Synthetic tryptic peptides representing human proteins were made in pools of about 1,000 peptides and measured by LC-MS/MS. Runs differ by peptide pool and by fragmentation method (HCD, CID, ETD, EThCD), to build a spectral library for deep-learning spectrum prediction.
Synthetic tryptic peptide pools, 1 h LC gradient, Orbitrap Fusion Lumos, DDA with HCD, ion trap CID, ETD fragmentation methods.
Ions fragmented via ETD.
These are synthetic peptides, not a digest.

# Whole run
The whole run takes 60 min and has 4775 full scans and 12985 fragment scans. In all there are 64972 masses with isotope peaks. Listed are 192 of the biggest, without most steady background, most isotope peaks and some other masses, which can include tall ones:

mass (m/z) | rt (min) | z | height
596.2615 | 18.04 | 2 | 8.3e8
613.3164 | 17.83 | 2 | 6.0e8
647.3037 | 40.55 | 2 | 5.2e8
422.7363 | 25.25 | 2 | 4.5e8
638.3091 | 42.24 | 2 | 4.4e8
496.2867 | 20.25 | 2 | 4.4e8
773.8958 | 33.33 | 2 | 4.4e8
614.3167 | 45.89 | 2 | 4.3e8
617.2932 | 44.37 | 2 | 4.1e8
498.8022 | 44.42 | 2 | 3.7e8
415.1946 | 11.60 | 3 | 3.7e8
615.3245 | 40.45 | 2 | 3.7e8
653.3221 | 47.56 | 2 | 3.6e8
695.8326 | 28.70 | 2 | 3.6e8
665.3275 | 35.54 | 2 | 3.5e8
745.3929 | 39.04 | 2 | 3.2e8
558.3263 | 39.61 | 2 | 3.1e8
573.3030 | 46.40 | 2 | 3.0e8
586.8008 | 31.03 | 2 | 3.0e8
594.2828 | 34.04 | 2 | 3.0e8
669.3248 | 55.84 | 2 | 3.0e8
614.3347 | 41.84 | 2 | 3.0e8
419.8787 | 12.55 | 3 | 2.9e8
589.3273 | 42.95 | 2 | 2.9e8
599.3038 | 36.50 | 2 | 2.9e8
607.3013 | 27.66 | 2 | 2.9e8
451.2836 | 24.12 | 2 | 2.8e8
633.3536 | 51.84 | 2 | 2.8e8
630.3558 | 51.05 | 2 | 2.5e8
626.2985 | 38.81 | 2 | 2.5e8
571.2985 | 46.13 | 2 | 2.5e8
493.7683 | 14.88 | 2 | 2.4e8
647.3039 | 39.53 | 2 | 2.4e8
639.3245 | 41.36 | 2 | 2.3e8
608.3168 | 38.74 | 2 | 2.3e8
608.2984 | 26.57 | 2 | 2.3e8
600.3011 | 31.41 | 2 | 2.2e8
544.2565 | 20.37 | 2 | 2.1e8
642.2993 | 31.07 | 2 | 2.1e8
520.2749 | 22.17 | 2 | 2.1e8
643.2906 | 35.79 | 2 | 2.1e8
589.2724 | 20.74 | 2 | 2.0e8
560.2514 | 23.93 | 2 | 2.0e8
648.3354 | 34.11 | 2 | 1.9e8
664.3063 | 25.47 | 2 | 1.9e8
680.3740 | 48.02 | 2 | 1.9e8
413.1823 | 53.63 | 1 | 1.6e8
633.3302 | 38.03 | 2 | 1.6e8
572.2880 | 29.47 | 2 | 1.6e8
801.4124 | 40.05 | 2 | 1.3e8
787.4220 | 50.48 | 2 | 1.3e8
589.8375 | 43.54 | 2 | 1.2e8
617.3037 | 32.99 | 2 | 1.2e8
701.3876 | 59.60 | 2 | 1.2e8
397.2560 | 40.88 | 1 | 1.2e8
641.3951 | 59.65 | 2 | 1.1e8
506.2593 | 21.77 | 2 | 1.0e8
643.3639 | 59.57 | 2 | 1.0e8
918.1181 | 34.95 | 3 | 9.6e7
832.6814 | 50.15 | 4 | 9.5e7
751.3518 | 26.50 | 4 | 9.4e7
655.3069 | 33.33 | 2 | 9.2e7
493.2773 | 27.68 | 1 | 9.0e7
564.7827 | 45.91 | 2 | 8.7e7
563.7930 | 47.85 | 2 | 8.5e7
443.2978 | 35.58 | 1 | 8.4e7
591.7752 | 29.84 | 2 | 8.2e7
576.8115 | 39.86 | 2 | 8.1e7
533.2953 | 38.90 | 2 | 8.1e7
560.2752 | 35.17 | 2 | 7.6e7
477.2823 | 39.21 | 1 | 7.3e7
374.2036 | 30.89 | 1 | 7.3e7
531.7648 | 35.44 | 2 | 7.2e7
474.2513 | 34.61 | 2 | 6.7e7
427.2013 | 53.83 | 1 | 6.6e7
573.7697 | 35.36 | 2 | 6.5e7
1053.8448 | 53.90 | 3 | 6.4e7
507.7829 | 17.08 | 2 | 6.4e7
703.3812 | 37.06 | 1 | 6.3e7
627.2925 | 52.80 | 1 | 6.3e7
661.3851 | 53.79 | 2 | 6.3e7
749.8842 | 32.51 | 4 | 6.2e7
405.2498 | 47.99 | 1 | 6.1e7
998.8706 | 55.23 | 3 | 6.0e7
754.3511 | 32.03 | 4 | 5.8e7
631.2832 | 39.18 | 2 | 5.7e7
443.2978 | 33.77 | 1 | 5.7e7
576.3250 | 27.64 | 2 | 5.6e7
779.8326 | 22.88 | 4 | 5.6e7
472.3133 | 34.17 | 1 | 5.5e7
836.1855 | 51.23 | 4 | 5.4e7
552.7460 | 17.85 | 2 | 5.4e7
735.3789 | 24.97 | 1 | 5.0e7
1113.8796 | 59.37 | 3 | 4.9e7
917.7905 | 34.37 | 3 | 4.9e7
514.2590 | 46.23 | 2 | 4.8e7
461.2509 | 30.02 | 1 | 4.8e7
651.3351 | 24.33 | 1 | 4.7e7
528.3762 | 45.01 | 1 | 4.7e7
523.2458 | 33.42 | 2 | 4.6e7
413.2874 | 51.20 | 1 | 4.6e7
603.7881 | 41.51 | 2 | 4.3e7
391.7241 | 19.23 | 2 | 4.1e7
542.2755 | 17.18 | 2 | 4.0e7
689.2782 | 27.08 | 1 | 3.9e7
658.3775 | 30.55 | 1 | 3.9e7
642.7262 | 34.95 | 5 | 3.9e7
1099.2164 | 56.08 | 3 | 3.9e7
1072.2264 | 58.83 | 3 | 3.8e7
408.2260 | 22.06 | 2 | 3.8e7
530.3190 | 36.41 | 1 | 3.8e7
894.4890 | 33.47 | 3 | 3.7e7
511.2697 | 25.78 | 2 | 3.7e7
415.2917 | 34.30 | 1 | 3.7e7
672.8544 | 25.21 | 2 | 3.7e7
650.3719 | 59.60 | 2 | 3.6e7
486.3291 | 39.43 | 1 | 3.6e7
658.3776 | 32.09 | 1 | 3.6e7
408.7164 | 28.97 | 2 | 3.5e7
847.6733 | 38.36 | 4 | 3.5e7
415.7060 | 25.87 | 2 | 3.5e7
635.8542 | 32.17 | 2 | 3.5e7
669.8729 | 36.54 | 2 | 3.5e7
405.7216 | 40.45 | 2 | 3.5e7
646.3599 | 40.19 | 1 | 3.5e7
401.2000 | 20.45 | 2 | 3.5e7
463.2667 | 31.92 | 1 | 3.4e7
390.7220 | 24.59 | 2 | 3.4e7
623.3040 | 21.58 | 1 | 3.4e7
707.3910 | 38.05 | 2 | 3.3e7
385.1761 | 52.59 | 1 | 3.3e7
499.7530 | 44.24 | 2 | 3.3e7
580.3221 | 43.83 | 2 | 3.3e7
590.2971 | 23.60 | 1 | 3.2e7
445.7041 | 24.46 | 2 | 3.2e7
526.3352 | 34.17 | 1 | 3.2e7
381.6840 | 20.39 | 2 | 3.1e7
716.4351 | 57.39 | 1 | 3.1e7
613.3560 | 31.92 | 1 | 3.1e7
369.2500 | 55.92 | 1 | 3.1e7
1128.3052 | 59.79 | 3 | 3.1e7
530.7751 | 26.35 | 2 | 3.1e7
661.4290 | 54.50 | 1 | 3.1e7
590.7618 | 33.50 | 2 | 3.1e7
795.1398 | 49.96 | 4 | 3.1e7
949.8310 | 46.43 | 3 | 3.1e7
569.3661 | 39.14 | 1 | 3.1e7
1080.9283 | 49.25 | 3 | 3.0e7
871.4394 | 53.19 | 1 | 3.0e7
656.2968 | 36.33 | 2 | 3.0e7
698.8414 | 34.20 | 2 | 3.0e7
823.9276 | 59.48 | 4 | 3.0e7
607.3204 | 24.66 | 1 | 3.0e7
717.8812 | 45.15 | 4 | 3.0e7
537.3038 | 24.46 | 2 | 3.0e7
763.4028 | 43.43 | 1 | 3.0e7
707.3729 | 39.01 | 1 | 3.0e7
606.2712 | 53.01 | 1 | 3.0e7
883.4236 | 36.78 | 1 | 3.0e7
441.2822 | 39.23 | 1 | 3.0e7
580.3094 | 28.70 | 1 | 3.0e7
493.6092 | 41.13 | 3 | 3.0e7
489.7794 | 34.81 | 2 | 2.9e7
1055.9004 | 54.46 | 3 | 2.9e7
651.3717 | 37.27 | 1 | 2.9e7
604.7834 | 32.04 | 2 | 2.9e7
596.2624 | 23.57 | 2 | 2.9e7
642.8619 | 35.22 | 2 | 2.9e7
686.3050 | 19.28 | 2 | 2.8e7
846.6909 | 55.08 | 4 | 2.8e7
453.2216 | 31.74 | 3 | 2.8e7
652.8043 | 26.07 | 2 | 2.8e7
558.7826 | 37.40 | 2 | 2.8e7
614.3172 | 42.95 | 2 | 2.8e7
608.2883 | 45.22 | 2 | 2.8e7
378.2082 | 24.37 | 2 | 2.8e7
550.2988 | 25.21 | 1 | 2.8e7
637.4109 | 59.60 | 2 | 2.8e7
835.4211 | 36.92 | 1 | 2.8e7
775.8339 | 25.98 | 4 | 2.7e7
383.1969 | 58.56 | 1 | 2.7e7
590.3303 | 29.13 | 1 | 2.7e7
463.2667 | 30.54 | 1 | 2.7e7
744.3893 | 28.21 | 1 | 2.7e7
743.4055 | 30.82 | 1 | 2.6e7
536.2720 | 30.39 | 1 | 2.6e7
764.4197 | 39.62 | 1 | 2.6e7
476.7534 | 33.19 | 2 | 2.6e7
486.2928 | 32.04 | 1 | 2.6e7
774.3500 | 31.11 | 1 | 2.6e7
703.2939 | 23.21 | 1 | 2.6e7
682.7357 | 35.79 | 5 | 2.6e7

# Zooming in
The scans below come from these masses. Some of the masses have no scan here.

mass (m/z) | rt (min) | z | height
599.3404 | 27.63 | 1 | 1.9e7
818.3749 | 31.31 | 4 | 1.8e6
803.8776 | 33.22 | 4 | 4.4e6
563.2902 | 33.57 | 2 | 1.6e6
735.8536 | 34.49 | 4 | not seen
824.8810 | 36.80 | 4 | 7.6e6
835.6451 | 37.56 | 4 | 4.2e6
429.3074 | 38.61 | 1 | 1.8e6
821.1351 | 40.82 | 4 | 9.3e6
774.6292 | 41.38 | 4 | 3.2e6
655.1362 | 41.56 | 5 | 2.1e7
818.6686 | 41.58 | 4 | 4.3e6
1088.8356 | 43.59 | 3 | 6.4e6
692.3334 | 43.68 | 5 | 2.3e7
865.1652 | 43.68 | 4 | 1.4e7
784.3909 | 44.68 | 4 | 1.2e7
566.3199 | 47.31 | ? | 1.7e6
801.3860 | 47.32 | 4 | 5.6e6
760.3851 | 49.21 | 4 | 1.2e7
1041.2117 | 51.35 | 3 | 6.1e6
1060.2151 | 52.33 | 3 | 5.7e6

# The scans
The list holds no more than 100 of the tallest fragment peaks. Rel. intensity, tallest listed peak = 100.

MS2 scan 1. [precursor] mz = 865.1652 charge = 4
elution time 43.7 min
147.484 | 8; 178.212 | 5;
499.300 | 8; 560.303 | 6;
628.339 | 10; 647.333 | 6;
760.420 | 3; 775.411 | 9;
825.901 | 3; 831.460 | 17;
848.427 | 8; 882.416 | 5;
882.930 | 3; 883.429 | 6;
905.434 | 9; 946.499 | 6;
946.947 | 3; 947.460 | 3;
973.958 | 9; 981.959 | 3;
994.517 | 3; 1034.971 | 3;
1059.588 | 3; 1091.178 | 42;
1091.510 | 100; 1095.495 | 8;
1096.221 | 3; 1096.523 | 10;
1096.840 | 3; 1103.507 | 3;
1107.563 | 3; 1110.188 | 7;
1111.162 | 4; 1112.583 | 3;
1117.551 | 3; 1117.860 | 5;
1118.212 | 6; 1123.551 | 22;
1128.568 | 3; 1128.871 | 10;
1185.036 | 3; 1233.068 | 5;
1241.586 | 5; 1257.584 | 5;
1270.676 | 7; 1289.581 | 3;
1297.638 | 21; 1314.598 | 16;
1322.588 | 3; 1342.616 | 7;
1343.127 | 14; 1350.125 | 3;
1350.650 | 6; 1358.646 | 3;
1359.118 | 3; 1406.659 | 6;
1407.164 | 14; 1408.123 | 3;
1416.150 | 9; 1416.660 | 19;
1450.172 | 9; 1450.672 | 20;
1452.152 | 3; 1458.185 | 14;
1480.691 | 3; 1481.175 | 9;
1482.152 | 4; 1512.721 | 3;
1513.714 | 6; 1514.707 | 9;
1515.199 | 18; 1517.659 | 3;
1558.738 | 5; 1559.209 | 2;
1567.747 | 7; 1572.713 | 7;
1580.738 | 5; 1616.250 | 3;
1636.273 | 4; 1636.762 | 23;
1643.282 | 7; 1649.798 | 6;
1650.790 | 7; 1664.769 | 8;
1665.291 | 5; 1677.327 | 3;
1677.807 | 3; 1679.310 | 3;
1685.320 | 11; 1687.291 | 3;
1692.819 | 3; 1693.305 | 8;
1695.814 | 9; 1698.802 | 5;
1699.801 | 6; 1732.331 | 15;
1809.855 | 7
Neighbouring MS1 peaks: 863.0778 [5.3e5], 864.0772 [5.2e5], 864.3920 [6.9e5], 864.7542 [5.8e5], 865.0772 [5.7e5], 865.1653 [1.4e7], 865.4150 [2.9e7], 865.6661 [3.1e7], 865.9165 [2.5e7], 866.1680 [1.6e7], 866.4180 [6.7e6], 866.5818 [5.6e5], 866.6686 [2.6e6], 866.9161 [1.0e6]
Explained peaks: {"499.30": "z5", "628.34": "z6", "775.41": "z7", "1512.72": "z13", "1649.80": "z14", "882.42": "z15++", "1233.07": "z20++", "1314.60": "z21++", "1350.13": "z22++", "1406.66": "z23++", "1450.17": "z24++", "1514.71": "z25++", "1636.27": "z27++", "1091.18": "z27+++", "1692.82": "z28++", "1128.87": "z28+++", "560.30": "c5", "647.33": "c6", "760.42": "c7", "831.46": "c8", "994.52": "c9", "1270.68": "c11", "1567.75": "c13", "1695.81": "c14", "848.43": "c14++", "1809.86": "c15", "905.43": "c15++", "973.96": "c16++", "1257.58": "c20++", "1342.62": "c22++", "1416.15": "c23++", "1480.69": "c24++", "1664.77": "c28++", "1110.19": "c28+++", "1650.79": "z14+H", "1091.51": "z27+++ M+1", "1343.13": "c22++ M+1", "1407.16": "z23++ M+1", "1416.66": "c23++ M+1", "1450.67": "z24++ M+1", "1515.20": "z25++ M+1"}
Candidates, best first:
1. GLKDESLAYIYHC(cam)QNHYFC(cam)PIGFEATPVK (0.99)

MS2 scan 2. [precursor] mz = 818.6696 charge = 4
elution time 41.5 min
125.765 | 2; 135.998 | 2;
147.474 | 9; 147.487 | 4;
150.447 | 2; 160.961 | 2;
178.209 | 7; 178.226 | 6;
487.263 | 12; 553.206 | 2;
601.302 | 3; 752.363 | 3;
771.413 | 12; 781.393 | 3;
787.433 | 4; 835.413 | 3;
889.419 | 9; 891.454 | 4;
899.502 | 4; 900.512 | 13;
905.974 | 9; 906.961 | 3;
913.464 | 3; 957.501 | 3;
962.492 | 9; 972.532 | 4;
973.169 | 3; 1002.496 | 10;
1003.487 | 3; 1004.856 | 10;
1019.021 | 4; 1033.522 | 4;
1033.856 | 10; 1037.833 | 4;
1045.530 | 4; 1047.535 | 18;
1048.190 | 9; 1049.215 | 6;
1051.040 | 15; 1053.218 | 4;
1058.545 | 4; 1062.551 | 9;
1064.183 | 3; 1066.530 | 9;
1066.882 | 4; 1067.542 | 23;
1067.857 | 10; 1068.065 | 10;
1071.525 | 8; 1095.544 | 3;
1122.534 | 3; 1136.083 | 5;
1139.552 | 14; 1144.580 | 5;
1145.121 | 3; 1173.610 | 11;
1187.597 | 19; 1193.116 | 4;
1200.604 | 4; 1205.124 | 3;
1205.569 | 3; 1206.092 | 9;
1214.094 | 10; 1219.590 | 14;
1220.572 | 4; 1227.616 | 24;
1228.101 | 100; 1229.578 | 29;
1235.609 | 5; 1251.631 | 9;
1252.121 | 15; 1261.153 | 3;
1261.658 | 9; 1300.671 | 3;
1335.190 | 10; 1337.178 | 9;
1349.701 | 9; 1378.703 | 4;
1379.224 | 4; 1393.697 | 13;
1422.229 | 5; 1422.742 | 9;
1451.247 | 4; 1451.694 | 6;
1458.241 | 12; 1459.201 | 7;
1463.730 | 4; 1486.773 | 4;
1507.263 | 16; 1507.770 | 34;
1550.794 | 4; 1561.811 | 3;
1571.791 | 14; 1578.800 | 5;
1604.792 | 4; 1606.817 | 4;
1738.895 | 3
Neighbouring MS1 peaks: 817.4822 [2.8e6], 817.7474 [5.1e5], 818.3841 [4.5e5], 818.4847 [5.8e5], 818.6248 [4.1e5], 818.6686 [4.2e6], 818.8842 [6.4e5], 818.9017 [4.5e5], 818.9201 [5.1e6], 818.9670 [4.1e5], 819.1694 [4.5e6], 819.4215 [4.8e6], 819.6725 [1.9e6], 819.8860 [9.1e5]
Explained peaks: {"787.43": "y7", "487.26": "z4", "601.30": "z5", "771.41": "z7", "899.50": "z8", "1300.67": "z12", "962.49": "z17++", "1067.54": "z19++", "1136.08": "z20++", "1261.15": "z22++", "1004.86": "z27+++", "1047.54": "z28+++", "752.36": "c7", "889.42": "c8", "1002.50": "c9", "1139.55": "c10", "1349.70": "c12", "913.46": "c16++", "1051.04": "c18++", "1187.60": "c21++", "1251.63": "c22++", "891.45": "c24+++", "1393.70": "c25++", "1507.26": "c27++", "1571.79": "c28++", "1048.19": "c28+++", "900.51": "z8+H", "1173.61": "z11+H", "1561.81": "z14+H", "1261.66": "z22++ M+1", "1507.77": "c27++ M+1"}
Candidates, best first:
1. DQLGSSFHLHLPEPHIFQSEGKIGNQVEK (0.99)

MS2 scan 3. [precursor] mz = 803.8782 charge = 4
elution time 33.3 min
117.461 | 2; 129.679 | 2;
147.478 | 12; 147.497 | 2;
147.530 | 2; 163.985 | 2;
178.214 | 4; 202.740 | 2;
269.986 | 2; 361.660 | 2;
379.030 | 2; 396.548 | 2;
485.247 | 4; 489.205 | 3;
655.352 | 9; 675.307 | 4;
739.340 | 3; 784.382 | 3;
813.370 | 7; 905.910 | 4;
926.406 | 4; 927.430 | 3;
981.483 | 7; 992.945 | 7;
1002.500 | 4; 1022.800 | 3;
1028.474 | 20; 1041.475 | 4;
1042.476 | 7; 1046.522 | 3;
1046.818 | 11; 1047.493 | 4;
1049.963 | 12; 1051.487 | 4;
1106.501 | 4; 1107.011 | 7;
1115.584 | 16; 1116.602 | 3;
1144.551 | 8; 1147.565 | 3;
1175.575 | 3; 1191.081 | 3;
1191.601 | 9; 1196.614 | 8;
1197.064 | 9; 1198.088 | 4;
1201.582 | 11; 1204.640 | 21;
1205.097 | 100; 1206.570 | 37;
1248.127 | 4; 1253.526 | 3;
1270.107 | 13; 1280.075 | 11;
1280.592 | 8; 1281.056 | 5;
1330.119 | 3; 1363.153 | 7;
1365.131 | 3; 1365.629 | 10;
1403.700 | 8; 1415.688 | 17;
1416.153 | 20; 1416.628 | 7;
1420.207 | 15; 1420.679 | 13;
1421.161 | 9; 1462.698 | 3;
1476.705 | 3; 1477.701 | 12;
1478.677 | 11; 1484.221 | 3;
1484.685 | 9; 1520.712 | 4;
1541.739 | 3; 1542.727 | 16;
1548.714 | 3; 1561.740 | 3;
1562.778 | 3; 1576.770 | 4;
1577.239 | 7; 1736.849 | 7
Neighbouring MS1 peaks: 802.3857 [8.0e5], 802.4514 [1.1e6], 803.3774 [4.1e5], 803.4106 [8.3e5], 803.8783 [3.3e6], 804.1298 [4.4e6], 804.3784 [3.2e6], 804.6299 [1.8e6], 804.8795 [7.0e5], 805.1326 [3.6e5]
Explained peaks: {"489.21": "z4", "675.31": "z6", "926.41": "z8", "905.91": "z16++", "992.95": "z18++", "1049.96": "z19++", "1106.50": "z20++", "1280.08": "z23++", "1365.13": "z25++", "485.25": "c4", "655.35": "c6", "1002.50": "c9", "1115.58": "c10", "1403.70": "c13", "1736.85": "c16", "981.48": "c18++", "1144.55": "c21++", "1201.58": "c22++", "1270.11": "c23++", "1363.15": "c25++", "1477.70": "c27++", "1028.47": "c28+++", "813.37": "z7+H", "1107.01": "z20++ M+1", "1365.63": "z25++ M+1"}
Candidates, best first:
1. QTHTAVYPSLNSSSVFQPNPDNHSVNDEK (0.99)

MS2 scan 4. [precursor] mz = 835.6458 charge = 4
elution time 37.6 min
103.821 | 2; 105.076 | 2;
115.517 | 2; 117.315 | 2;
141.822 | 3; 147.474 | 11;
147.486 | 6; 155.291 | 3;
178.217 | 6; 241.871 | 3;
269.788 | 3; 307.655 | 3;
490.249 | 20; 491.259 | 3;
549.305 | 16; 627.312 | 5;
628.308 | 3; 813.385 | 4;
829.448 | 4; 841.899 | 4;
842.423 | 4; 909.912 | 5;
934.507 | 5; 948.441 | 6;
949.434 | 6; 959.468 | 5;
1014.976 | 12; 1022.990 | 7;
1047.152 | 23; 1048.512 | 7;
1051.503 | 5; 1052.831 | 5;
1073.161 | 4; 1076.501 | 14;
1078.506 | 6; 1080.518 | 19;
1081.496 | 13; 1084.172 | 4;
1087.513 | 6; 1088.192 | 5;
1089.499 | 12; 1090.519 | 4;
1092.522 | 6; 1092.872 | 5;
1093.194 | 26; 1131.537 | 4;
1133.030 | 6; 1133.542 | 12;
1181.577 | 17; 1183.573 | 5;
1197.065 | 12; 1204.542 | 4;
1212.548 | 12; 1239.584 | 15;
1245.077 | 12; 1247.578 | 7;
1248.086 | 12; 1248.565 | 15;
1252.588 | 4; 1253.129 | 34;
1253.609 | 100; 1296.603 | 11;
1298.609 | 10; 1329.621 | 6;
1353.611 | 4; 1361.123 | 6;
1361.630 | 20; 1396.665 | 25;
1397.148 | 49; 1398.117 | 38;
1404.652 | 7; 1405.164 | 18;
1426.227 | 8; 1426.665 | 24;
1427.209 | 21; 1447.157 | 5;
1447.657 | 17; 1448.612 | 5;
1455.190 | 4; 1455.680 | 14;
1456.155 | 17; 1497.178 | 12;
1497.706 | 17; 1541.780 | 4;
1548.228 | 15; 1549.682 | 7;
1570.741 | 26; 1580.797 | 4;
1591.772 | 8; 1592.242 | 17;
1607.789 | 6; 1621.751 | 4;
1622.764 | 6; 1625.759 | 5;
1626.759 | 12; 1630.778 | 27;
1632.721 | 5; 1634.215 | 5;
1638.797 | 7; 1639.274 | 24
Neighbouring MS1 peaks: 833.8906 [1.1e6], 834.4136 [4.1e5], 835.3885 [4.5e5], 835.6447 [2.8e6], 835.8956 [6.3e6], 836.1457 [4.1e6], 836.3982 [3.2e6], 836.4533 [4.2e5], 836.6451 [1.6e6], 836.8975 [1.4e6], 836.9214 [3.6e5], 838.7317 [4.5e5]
Explained peaks: {"1092.52": "y9", "490.25": "z4", "627.31": "z5", "948.44": "z8", "1076.50": "z9", "1239.58": "z10", "1296.60": "z11", "909.91": "z16++", "1204.54": "z21++", "1396.67": "z25++", "1447.16": "z26++", "1047.15": "z28+++", "549.31": "c5", "1080.52": "c10", "1181.58": "c11", "1022.99": "c19++", "1051.50": "c20++", "1133.03": "c21++", "1197.07": "c22++", "1247.58": "c23++", "1548.23": "c28++", "491.26": "z4+H", "1625.76": "z14+H", "1133.54": "c21++ M+1", "1248.09": "c23++ M+1"}
Candidates, best first:
1. SPFVTSPISM(ox)TM(ox)PPHGSLQGYQTYGHFPSR (0.95)

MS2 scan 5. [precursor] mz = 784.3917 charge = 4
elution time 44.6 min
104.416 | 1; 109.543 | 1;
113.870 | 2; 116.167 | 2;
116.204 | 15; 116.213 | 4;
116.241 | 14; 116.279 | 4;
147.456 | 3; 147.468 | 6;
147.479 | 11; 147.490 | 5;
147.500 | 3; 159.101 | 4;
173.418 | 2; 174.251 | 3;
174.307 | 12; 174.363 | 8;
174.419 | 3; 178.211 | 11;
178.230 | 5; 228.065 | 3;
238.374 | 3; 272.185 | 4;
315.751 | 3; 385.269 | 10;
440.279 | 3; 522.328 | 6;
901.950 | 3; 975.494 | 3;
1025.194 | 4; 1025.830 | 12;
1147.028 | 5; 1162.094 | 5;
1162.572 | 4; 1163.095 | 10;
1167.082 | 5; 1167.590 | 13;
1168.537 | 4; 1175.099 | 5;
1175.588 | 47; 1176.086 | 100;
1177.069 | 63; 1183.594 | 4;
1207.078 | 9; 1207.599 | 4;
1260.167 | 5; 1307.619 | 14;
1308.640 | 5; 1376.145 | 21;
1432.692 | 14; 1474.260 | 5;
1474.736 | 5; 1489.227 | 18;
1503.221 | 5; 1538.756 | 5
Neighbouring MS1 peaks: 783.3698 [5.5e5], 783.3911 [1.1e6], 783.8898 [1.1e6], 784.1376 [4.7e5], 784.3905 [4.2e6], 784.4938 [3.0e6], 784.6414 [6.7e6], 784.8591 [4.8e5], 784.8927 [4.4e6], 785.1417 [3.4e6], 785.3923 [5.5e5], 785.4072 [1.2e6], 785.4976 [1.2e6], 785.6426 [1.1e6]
Explained peaks: {"159.10": "z1", "272.19": "z2", "385.27": "z3", "522.33": "z4", "975.49": "z18++", "1207.08": "c24++", "1307.62": "c26++", "1376.15": "c27++", "1432.69": "c28++", "1489.23": "c29++"}
Candidates, best first:
1. DGDSPESPILGTFTGAEVPSHLTSNSHILR (0.60)

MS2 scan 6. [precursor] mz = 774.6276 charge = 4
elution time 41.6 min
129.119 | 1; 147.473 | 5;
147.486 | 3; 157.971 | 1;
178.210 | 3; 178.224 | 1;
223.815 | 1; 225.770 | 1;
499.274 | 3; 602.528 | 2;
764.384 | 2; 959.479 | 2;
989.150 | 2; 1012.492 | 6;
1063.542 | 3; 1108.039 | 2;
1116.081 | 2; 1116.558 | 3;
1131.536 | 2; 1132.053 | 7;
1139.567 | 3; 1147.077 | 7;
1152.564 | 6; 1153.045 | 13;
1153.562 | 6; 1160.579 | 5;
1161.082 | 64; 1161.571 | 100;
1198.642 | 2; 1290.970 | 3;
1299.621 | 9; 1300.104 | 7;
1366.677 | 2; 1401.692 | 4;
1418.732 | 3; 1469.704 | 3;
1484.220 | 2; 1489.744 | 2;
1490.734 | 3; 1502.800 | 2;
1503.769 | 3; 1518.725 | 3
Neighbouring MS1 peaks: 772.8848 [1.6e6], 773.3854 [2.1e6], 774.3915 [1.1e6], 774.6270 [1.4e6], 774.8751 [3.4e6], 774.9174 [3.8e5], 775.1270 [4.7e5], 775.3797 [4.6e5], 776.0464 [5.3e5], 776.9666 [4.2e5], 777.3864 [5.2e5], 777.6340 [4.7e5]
Explained peaks: {"499.27": "z5", "764.38": "z16++", "1401.69": "z28++", "989.15": "z29+++", "1299.62": "c25++", "1469.70": "c29++"}
Candidates, best first:
1. NYAFTMHYPAATLAGAQSHGSIFSGTAAPR (0.60)

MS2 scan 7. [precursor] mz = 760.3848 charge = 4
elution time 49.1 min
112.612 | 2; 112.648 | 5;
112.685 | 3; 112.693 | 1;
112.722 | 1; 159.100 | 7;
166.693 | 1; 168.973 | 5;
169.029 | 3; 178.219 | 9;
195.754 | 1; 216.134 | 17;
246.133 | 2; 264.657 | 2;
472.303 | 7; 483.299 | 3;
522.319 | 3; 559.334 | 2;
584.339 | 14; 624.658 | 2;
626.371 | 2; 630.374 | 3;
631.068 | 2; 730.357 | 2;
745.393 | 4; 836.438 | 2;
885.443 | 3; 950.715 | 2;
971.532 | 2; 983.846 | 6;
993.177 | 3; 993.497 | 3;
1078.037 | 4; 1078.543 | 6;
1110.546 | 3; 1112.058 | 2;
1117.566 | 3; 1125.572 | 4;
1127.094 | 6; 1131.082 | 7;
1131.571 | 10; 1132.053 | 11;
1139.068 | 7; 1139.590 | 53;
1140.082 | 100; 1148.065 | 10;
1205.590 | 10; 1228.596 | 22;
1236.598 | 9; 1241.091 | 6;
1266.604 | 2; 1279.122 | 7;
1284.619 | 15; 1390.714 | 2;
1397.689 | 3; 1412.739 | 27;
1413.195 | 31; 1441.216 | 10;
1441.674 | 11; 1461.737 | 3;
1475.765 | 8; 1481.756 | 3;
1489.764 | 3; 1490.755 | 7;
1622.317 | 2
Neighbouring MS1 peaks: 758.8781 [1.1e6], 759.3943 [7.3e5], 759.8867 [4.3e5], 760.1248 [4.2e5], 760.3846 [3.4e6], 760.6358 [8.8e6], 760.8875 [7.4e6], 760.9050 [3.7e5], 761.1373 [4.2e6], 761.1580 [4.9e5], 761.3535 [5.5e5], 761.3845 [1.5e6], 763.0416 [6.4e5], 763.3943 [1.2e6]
Explained peaks: {"159.10": "z1", "246.13": "z2", "472.30": "z4", "559.33": "z5", "630.37": "z6", "745.39": "z7", "730.36": "z12++", "836.44": "z14++", "1078.04": "z19++", "1228.60": "z21++", "1279.12": "z22++", "216.13": "c2", "483.30": "c5", "584.34": "c6", "885.44": "c8", "1481.76": "c14", "1148.07": "c20++", "1205.59": "c21++", "1241.09": "c22++", "1284.62": "c23++", "1397.69": "c25++", "1441.22": "c26++", "1078.54": "z19++ M+1"}
Candidates, best first:
1. TPAPVTDWEGSLPLVFNHC(cam)RDASLISR (0.99)

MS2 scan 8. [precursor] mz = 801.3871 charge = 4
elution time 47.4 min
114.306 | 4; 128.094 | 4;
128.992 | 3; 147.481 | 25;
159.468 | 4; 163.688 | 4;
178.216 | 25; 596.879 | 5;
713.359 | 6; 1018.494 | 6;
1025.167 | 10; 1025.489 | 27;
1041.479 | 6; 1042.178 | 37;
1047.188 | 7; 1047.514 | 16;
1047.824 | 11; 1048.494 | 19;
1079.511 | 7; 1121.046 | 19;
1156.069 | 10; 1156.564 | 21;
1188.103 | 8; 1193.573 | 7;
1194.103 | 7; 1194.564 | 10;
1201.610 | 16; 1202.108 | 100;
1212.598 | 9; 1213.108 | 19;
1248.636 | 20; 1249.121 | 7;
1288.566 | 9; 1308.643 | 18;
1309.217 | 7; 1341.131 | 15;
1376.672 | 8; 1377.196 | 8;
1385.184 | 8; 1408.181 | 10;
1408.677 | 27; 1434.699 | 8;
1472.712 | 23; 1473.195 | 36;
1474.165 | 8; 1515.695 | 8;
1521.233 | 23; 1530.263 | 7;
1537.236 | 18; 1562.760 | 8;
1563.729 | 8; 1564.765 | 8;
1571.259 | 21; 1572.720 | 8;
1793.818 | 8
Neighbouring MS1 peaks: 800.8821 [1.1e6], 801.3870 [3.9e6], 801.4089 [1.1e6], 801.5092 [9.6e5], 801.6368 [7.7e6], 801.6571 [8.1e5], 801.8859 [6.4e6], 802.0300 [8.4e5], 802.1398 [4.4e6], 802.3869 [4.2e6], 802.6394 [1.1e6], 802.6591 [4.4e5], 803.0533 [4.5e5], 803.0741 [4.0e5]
Explained peaks: {"1376.67": "z25++", "1079.51": "c10", "1194.56": "c11", "1793.82": "c17", "1408.18": "c26++", "1472.71": "c27++", "1537.24": "c28++", "1025.17": "c28+++", "1408.68": "c26++ M+1"}
Candidates, best first:
1. M(ox)ATDSWALAVDEQEAAAESLSNLHLKEEK (0.85)

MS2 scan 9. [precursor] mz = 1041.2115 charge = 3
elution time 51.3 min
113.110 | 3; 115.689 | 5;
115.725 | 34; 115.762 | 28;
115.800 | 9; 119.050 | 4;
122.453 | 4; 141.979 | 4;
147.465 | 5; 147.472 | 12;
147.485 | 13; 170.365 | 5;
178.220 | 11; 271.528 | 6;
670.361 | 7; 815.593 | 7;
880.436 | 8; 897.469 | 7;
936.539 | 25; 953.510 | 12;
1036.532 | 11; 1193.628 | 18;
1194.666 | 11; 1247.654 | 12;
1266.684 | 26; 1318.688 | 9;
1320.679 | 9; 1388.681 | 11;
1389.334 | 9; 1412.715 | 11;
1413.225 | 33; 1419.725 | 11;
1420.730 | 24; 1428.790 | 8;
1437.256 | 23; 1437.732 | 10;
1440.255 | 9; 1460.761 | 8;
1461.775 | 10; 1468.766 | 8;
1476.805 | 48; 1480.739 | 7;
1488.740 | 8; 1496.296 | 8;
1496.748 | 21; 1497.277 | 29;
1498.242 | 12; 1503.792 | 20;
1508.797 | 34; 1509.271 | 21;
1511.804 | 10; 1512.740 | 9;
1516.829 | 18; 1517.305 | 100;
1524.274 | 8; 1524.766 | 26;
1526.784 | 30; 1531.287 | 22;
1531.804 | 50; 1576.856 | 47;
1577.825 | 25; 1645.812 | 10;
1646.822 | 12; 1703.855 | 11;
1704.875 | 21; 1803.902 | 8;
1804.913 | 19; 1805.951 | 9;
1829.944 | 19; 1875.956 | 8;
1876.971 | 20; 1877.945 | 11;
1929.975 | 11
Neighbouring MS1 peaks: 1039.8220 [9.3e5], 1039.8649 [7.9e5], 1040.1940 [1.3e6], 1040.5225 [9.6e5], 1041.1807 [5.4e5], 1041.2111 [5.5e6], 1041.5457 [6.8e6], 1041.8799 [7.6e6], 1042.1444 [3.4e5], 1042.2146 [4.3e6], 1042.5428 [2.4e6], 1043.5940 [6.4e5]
Explained peaks: {"1476.81": "y13", "936.54": "z8", "1193.63": "z10", "1460.76": "z13", "1703.86": "z15", "1804.91": "z16", "1875.96": "z17", "897.47": "c7", "1247.65": "c11", "1318.69": "c12", "1419.73": "c13", "880.44": "c16++", "1929.98": "c18", "1412.72": "c25++", "1496.75": "c27++", "1704.88": "z15+H", "1876.97": "z17+H", "1413.23": "c25++ M+1", "1461.78": "z13 M+1"}
Candidates, best first:
1. HLQLC(cam)LDVGPPATQDPLGEQQPILWAPK (0.90)

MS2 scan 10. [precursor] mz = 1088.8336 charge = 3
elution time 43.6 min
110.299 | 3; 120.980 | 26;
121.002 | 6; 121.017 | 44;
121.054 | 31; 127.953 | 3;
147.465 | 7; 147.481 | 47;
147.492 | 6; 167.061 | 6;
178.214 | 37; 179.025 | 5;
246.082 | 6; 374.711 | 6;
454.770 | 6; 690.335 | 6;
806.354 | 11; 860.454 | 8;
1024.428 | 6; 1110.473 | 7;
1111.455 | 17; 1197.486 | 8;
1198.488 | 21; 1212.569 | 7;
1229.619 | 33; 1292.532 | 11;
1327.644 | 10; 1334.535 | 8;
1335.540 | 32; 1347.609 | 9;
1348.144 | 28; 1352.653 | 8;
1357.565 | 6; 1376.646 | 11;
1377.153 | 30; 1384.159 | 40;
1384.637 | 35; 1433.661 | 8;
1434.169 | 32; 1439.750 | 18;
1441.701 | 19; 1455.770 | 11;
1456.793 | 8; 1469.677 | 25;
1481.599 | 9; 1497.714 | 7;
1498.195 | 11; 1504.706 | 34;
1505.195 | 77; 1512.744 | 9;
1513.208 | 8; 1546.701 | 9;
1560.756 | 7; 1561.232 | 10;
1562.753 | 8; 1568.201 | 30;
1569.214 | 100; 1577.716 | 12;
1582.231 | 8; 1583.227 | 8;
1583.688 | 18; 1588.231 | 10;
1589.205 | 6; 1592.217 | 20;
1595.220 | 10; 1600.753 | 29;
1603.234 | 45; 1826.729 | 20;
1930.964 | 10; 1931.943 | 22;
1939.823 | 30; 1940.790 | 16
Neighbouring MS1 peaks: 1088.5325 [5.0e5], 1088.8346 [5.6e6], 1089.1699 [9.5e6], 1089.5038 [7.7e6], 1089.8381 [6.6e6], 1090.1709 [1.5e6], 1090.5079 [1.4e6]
Explained peaks: {"1229.62": "y11", "1439.75": "z13", "1930.96": "z17", "1433.66": "z26++", "1504.71": "z28++", "1569.21": "z29++", "806.35": "c8", "1024.43": "c10", "1111.46": "c11", "1198.49": "c12", "1335.54": "c13", "1826.73": "c17", "1939.82": "c18", "1568.20": "c29++", "860.45": "z8+H", "1334.54": "c13-H", "1481.60": "c14-H", "1505.20": "z28++ M+1"}
Candidates, best first:
1. (pyro)-QEAADGHPAM(ox)SSHFTQDLLPEQGIQDAFPK (0.90)

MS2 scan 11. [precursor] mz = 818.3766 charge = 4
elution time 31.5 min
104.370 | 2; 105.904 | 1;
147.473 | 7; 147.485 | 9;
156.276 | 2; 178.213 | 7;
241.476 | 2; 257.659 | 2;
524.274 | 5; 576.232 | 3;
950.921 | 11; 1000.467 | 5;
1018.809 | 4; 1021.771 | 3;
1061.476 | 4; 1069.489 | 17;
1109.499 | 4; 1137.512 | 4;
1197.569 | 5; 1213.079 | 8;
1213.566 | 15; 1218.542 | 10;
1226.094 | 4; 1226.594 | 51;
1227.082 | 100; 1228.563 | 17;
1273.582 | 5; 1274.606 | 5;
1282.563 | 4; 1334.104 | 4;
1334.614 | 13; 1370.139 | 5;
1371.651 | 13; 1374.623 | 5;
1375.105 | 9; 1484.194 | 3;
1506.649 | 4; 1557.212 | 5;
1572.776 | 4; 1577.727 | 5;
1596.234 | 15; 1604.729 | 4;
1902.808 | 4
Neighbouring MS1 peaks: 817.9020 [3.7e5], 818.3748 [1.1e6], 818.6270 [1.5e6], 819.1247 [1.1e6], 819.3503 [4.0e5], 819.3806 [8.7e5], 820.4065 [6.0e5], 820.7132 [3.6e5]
Explained peaks: {"524.27": "z4", "950.92": "z18++", "1334.10": "z25++", "1371.65": "c12", "1000.47": "c18++", "1109.50": "c20++", "1374.62": "c26++", "1557.21": "c29++"}
Candidates, best first:
1. SEHYAAPQLHGYGPM(ox)NVNM(ox)AAHHGAGAFFR (0.60)

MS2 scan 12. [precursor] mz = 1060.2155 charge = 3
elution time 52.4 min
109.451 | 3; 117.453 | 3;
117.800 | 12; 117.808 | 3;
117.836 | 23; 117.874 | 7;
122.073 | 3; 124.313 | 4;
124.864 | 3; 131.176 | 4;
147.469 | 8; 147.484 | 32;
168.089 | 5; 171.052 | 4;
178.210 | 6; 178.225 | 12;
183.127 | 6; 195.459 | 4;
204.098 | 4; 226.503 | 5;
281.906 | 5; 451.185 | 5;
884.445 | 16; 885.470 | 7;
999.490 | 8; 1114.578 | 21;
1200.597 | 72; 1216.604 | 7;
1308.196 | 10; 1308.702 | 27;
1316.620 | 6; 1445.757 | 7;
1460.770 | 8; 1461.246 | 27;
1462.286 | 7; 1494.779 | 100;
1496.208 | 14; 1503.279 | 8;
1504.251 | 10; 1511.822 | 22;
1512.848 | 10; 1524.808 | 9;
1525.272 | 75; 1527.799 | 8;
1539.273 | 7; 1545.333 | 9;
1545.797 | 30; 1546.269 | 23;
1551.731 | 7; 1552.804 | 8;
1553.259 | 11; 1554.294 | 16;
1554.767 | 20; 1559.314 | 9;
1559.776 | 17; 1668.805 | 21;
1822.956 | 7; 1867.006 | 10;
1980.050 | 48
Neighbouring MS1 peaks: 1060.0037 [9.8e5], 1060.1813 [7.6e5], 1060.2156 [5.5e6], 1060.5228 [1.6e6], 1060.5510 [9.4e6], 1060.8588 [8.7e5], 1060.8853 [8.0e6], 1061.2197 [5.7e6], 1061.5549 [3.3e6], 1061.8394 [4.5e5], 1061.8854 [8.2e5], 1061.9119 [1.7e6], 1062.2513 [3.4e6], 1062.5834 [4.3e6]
Explained peaks: {"1867.01": "y18", "884.45": "z8", "1511.82": "z15", "1494.78": "z28++", "1200.60": "c11", "1668.81": "c15", "1980.05": "c18", "1461.25": "c28++", "1525.27": "c29++", "885.47": "z8+H", "1114.58": "z11+H"}
Candidates, best first:
1. SSNPYLLSHPSEPLELVVSGATETLNPAQK (0.60)

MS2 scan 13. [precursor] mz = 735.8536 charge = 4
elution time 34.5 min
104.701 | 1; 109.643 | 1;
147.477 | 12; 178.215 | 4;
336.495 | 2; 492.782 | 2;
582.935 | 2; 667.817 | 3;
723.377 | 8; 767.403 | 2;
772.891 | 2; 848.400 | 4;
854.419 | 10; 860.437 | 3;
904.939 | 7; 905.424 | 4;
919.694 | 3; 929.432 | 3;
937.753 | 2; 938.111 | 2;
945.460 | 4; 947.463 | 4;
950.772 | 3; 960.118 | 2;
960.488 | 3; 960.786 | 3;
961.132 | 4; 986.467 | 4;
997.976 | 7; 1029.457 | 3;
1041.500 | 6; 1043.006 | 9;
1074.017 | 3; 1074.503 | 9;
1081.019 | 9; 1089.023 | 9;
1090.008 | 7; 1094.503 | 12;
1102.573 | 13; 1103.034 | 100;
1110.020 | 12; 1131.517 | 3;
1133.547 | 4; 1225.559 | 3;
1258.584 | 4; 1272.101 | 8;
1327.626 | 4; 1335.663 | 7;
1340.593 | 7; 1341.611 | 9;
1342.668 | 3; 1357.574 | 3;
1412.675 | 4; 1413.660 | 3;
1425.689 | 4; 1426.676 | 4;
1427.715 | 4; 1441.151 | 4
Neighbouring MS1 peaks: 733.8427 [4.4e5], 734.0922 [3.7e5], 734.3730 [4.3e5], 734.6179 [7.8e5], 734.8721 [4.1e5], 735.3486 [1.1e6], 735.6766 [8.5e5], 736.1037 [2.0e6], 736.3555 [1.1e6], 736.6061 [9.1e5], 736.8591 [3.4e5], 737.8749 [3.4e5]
Explained peaks: {"667.82": "z12++", "854.42": "z15++", "904.94": "z16++", "997.98": "z18++", "1041.50": "z19++", "1110.02": "z20++", "723.38": "c8", "860.44": "c9", "947.46": "c10", "1133.55": "c12", "929.43": "c18++", "986.47": "c19++", "1043.01": "c20++", "1258.58": "c24++"}
Candidates, best first:
1. SGPGVPPNHSEGTLPYSYNLC(cam)IASHSAK (0.90)

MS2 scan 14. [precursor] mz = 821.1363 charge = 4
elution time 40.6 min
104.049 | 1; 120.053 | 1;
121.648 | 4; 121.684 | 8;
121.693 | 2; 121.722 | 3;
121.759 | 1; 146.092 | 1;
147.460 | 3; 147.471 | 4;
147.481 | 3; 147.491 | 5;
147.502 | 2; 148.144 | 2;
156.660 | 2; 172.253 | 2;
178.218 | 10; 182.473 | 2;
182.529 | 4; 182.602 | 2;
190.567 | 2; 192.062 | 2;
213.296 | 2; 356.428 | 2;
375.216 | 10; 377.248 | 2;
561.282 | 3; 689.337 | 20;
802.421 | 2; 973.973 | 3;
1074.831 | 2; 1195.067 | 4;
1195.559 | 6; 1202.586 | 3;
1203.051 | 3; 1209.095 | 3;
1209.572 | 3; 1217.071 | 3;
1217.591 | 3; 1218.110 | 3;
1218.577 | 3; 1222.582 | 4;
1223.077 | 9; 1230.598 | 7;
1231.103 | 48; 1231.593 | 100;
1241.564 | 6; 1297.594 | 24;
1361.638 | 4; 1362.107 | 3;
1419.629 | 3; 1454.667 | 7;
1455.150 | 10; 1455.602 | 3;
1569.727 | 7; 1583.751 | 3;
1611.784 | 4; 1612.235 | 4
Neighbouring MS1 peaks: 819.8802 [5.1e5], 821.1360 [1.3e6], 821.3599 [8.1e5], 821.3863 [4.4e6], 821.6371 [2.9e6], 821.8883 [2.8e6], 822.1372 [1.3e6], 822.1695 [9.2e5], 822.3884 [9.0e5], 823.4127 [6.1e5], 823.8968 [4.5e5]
Explained peaks: {"375.22": "z3", "561.28": "z5", "689.34": "z6", "802.42": "z7", "1195.07": "z21++", "1230.60": "z22++", "146.09": "c1", "1297.59": "c24++", "1361.64": "c25++", "1454.67": "c27++", "1195.56": "z21++ M+1"}
Candidates, best first:
1. QEAADGHPAM(ox)SSHFTQDLLPEQGIQDAFPK (0.60)

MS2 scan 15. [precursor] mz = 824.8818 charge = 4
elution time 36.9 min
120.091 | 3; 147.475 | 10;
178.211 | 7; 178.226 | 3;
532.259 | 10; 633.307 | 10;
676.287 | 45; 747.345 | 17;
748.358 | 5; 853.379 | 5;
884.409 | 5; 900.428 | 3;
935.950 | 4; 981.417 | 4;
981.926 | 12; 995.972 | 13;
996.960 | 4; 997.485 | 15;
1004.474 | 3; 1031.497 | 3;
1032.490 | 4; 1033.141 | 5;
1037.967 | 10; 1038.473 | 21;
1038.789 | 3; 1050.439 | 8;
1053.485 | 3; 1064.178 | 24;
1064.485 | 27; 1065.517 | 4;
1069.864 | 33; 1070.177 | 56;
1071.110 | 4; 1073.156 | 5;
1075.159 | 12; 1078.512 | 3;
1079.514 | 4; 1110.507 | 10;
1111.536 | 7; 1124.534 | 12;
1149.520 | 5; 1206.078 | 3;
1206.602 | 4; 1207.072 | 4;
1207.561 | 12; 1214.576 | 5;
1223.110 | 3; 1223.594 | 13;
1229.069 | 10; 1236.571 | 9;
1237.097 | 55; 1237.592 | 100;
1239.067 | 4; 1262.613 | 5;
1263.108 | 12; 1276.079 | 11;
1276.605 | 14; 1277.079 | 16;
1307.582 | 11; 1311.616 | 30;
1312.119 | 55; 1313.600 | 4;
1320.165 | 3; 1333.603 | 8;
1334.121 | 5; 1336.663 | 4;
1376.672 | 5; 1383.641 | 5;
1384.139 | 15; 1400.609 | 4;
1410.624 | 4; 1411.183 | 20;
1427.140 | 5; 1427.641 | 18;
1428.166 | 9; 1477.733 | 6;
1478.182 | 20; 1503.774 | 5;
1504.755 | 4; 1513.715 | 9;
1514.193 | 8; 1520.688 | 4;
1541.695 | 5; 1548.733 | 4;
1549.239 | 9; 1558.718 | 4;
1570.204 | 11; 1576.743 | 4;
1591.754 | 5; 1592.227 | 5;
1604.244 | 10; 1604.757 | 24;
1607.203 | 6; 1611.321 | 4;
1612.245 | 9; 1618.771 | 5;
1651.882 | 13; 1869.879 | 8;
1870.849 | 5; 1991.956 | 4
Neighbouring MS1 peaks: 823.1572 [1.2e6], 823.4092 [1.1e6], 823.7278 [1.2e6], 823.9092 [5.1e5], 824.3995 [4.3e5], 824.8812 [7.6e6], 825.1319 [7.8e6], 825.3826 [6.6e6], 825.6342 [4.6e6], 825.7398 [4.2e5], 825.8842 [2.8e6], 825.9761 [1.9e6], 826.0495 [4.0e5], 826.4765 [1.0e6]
Explained peaks: {"900.43": "y9", "997.49": "y10", "1869.88": "y17", "532.26": "z6", "633.31": "z7", "747.35": "z8", "884.41": "z9", "1110.51": "z11", "1223.59": "z12", "1336.66": "z13", "995.97": "z18++", "1031.50": "z19++", "1124.53": "z21++", "1206.08": "z22++", "1311.62": "z24++", "676.29": "c5", "1050.44": "c8", "1149.52": "c9", "1236.57": "c10", "1307.58": "c11", "1541.70": "c13", "981.42": "c16++", "1037.97": "c17++", "1207.56": "c20++", "1276.08": "c21++", "1383.64": "c23++", "1427.14": "c24++", "1570.20": "c28++", "748.36": "z8+H", "1038.47": "c17++ M+1", "1312.12": "z24++ M+1", "1384.14": "c23++ M+1"}
Candidates, best first:
1. SPWC(cam)QNPYVSAHPYC(cam)PLIEPHNTSTAGGR (0.99)

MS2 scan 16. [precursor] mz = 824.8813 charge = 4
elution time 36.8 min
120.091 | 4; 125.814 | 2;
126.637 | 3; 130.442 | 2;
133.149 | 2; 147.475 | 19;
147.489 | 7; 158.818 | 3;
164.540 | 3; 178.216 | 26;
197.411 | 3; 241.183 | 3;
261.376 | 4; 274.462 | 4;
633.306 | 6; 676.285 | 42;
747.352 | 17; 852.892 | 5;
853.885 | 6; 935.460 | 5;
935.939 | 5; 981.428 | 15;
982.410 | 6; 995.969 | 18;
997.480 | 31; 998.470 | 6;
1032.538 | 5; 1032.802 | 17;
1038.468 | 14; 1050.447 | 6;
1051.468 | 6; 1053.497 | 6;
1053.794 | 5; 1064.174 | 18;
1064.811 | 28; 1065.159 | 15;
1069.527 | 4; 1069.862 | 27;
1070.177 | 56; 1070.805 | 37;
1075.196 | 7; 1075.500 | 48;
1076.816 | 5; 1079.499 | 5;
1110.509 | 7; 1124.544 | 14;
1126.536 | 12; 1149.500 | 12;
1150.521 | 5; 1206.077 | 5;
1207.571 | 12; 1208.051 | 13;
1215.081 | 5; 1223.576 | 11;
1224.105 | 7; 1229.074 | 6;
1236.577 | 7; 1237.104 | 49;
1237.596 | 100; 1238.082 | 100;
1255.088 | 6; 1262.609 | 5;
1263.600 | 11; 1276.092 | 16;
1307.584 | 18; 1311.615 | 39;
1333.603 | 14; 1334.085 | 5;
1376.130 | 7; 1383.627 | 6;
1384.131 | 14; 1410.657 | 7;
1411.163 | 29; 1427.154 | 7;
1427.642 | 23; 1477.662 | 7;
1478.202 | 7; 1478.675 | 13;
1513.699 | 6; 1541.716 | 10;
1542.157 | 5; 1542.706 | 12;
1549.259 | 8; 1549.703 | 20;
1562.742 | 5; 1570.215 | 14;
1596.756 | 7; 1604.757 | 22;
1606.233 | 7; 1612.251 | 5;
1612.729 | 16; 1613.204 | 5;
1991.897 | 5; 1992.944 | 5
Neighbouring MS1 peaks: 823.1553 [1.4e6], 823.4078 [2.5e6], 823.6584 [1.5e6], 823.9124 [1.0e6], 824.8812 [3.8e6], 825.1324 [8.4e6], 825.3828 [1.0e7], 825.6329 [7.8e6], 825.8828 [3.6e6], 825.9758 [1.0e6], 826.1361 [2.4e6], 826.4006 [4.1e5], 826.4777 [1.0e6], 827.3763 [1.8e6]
The same precursor as scan 15 and at about the same time. Shared peaks include that scan's z7, z8, z11, z12, z18++, z21++, z22++ and z24++.
Explained peaks: {"997.48": "y10", "633.31": "z7", "747.35": "z8", "1110.51": "z11", "1223.58": "z12", "995.97": "z18++", "1124.54": "z21++", "1206.08": "z22++", "1311.62": "z24++", "1032.80": "z27+++", "1065.16": "z28+++", "676.29": "c5", "1050.45": "c8", "1149.50": "c9", "1307.58": "c11", "1541.72": "c13", "852.89": "c14++", "981.43": "c16++", "1207.57": "c20++", "1276.09": "c21++", "1383.63": "c23++", "1427.15": "c24++", "1477.66": "c25++", "1570.22": "c28++", "1384.13": "c23++ M+1"}
Candidates, best first:
1. SPWC(cam)QNPYVSAHPYC(cam)PLIEPHNTSTAGGR (0.99)

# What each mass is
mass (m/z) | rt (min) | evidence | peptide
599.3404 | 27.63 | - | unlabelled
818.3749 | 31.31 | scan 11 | SEHYAAPQLHGYGPM(ox)NVNM(ox)AAHHGAGAFFR (uncertain)
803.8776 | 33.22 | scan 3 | QTHTAVYPSLNSSSVFQPNPDNHSVNDEK
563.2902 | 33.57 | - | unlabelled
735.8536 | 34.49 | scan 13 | SGPGVPPNHSEGTLPYSYNLC(cam)IASHSAK
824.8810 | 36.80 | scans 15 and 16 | SPWC(cam)QNPYVSAHPYC(cam)PLIEPHNTSTAGGR
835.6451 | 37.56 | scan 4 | SPFVTSPISM(ox)TM(ox)PPHGSLQGYQTYGHFPSR
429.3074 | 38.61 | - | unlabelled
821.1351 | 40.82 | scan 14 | QEAADGHPAM(ox)SSHFTQDLLPEQGIQDAFPK (uncertain)
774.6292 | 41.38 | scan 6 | NYAFTMHYPAATLAGAQSHGSIFSGTAAPR (uncertain)
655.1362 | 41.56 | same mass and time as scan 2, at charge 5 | DQLGSSFHLHLPEPHIFQSEGKIGNQVEK
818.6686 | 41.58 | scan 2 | DQLGSSFHLHLPEPHIFQSEGKIGNQVEK
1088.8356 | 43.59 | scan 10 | (pyro)-QEAADGHPAM(ox)SSHFTQDLLPEQGIQDAFPK
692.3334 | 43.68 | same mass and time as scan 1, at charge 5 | GLKDESLAYIYHC(cam)QNHYFC(cam)PIGFEATPVK
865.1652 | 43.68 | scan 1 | GLKDESLAYIYHC(cam)QNHYFC(cam)PIGFEATPVK
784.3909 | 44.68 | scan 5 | DGDSPESPILGTFTGAEVPSHLTSNSHILR (uncertain)
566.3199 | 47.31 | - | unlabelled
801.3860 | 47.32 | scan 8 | M(ox)ATDSWALAVDEQEAAAESLSNLHLKEEK
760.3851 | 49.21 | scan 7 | TPAPVTDWEGSLPLVFNHC(cam)RDASLISR
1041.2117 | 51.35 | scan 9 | HLQLC(cam)LDVGPPATQDPLGEQQPILWAPK
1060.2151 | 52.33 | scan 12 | SSNPYLLSHPSEPLELVVSGATETLNPAQK (uncertain)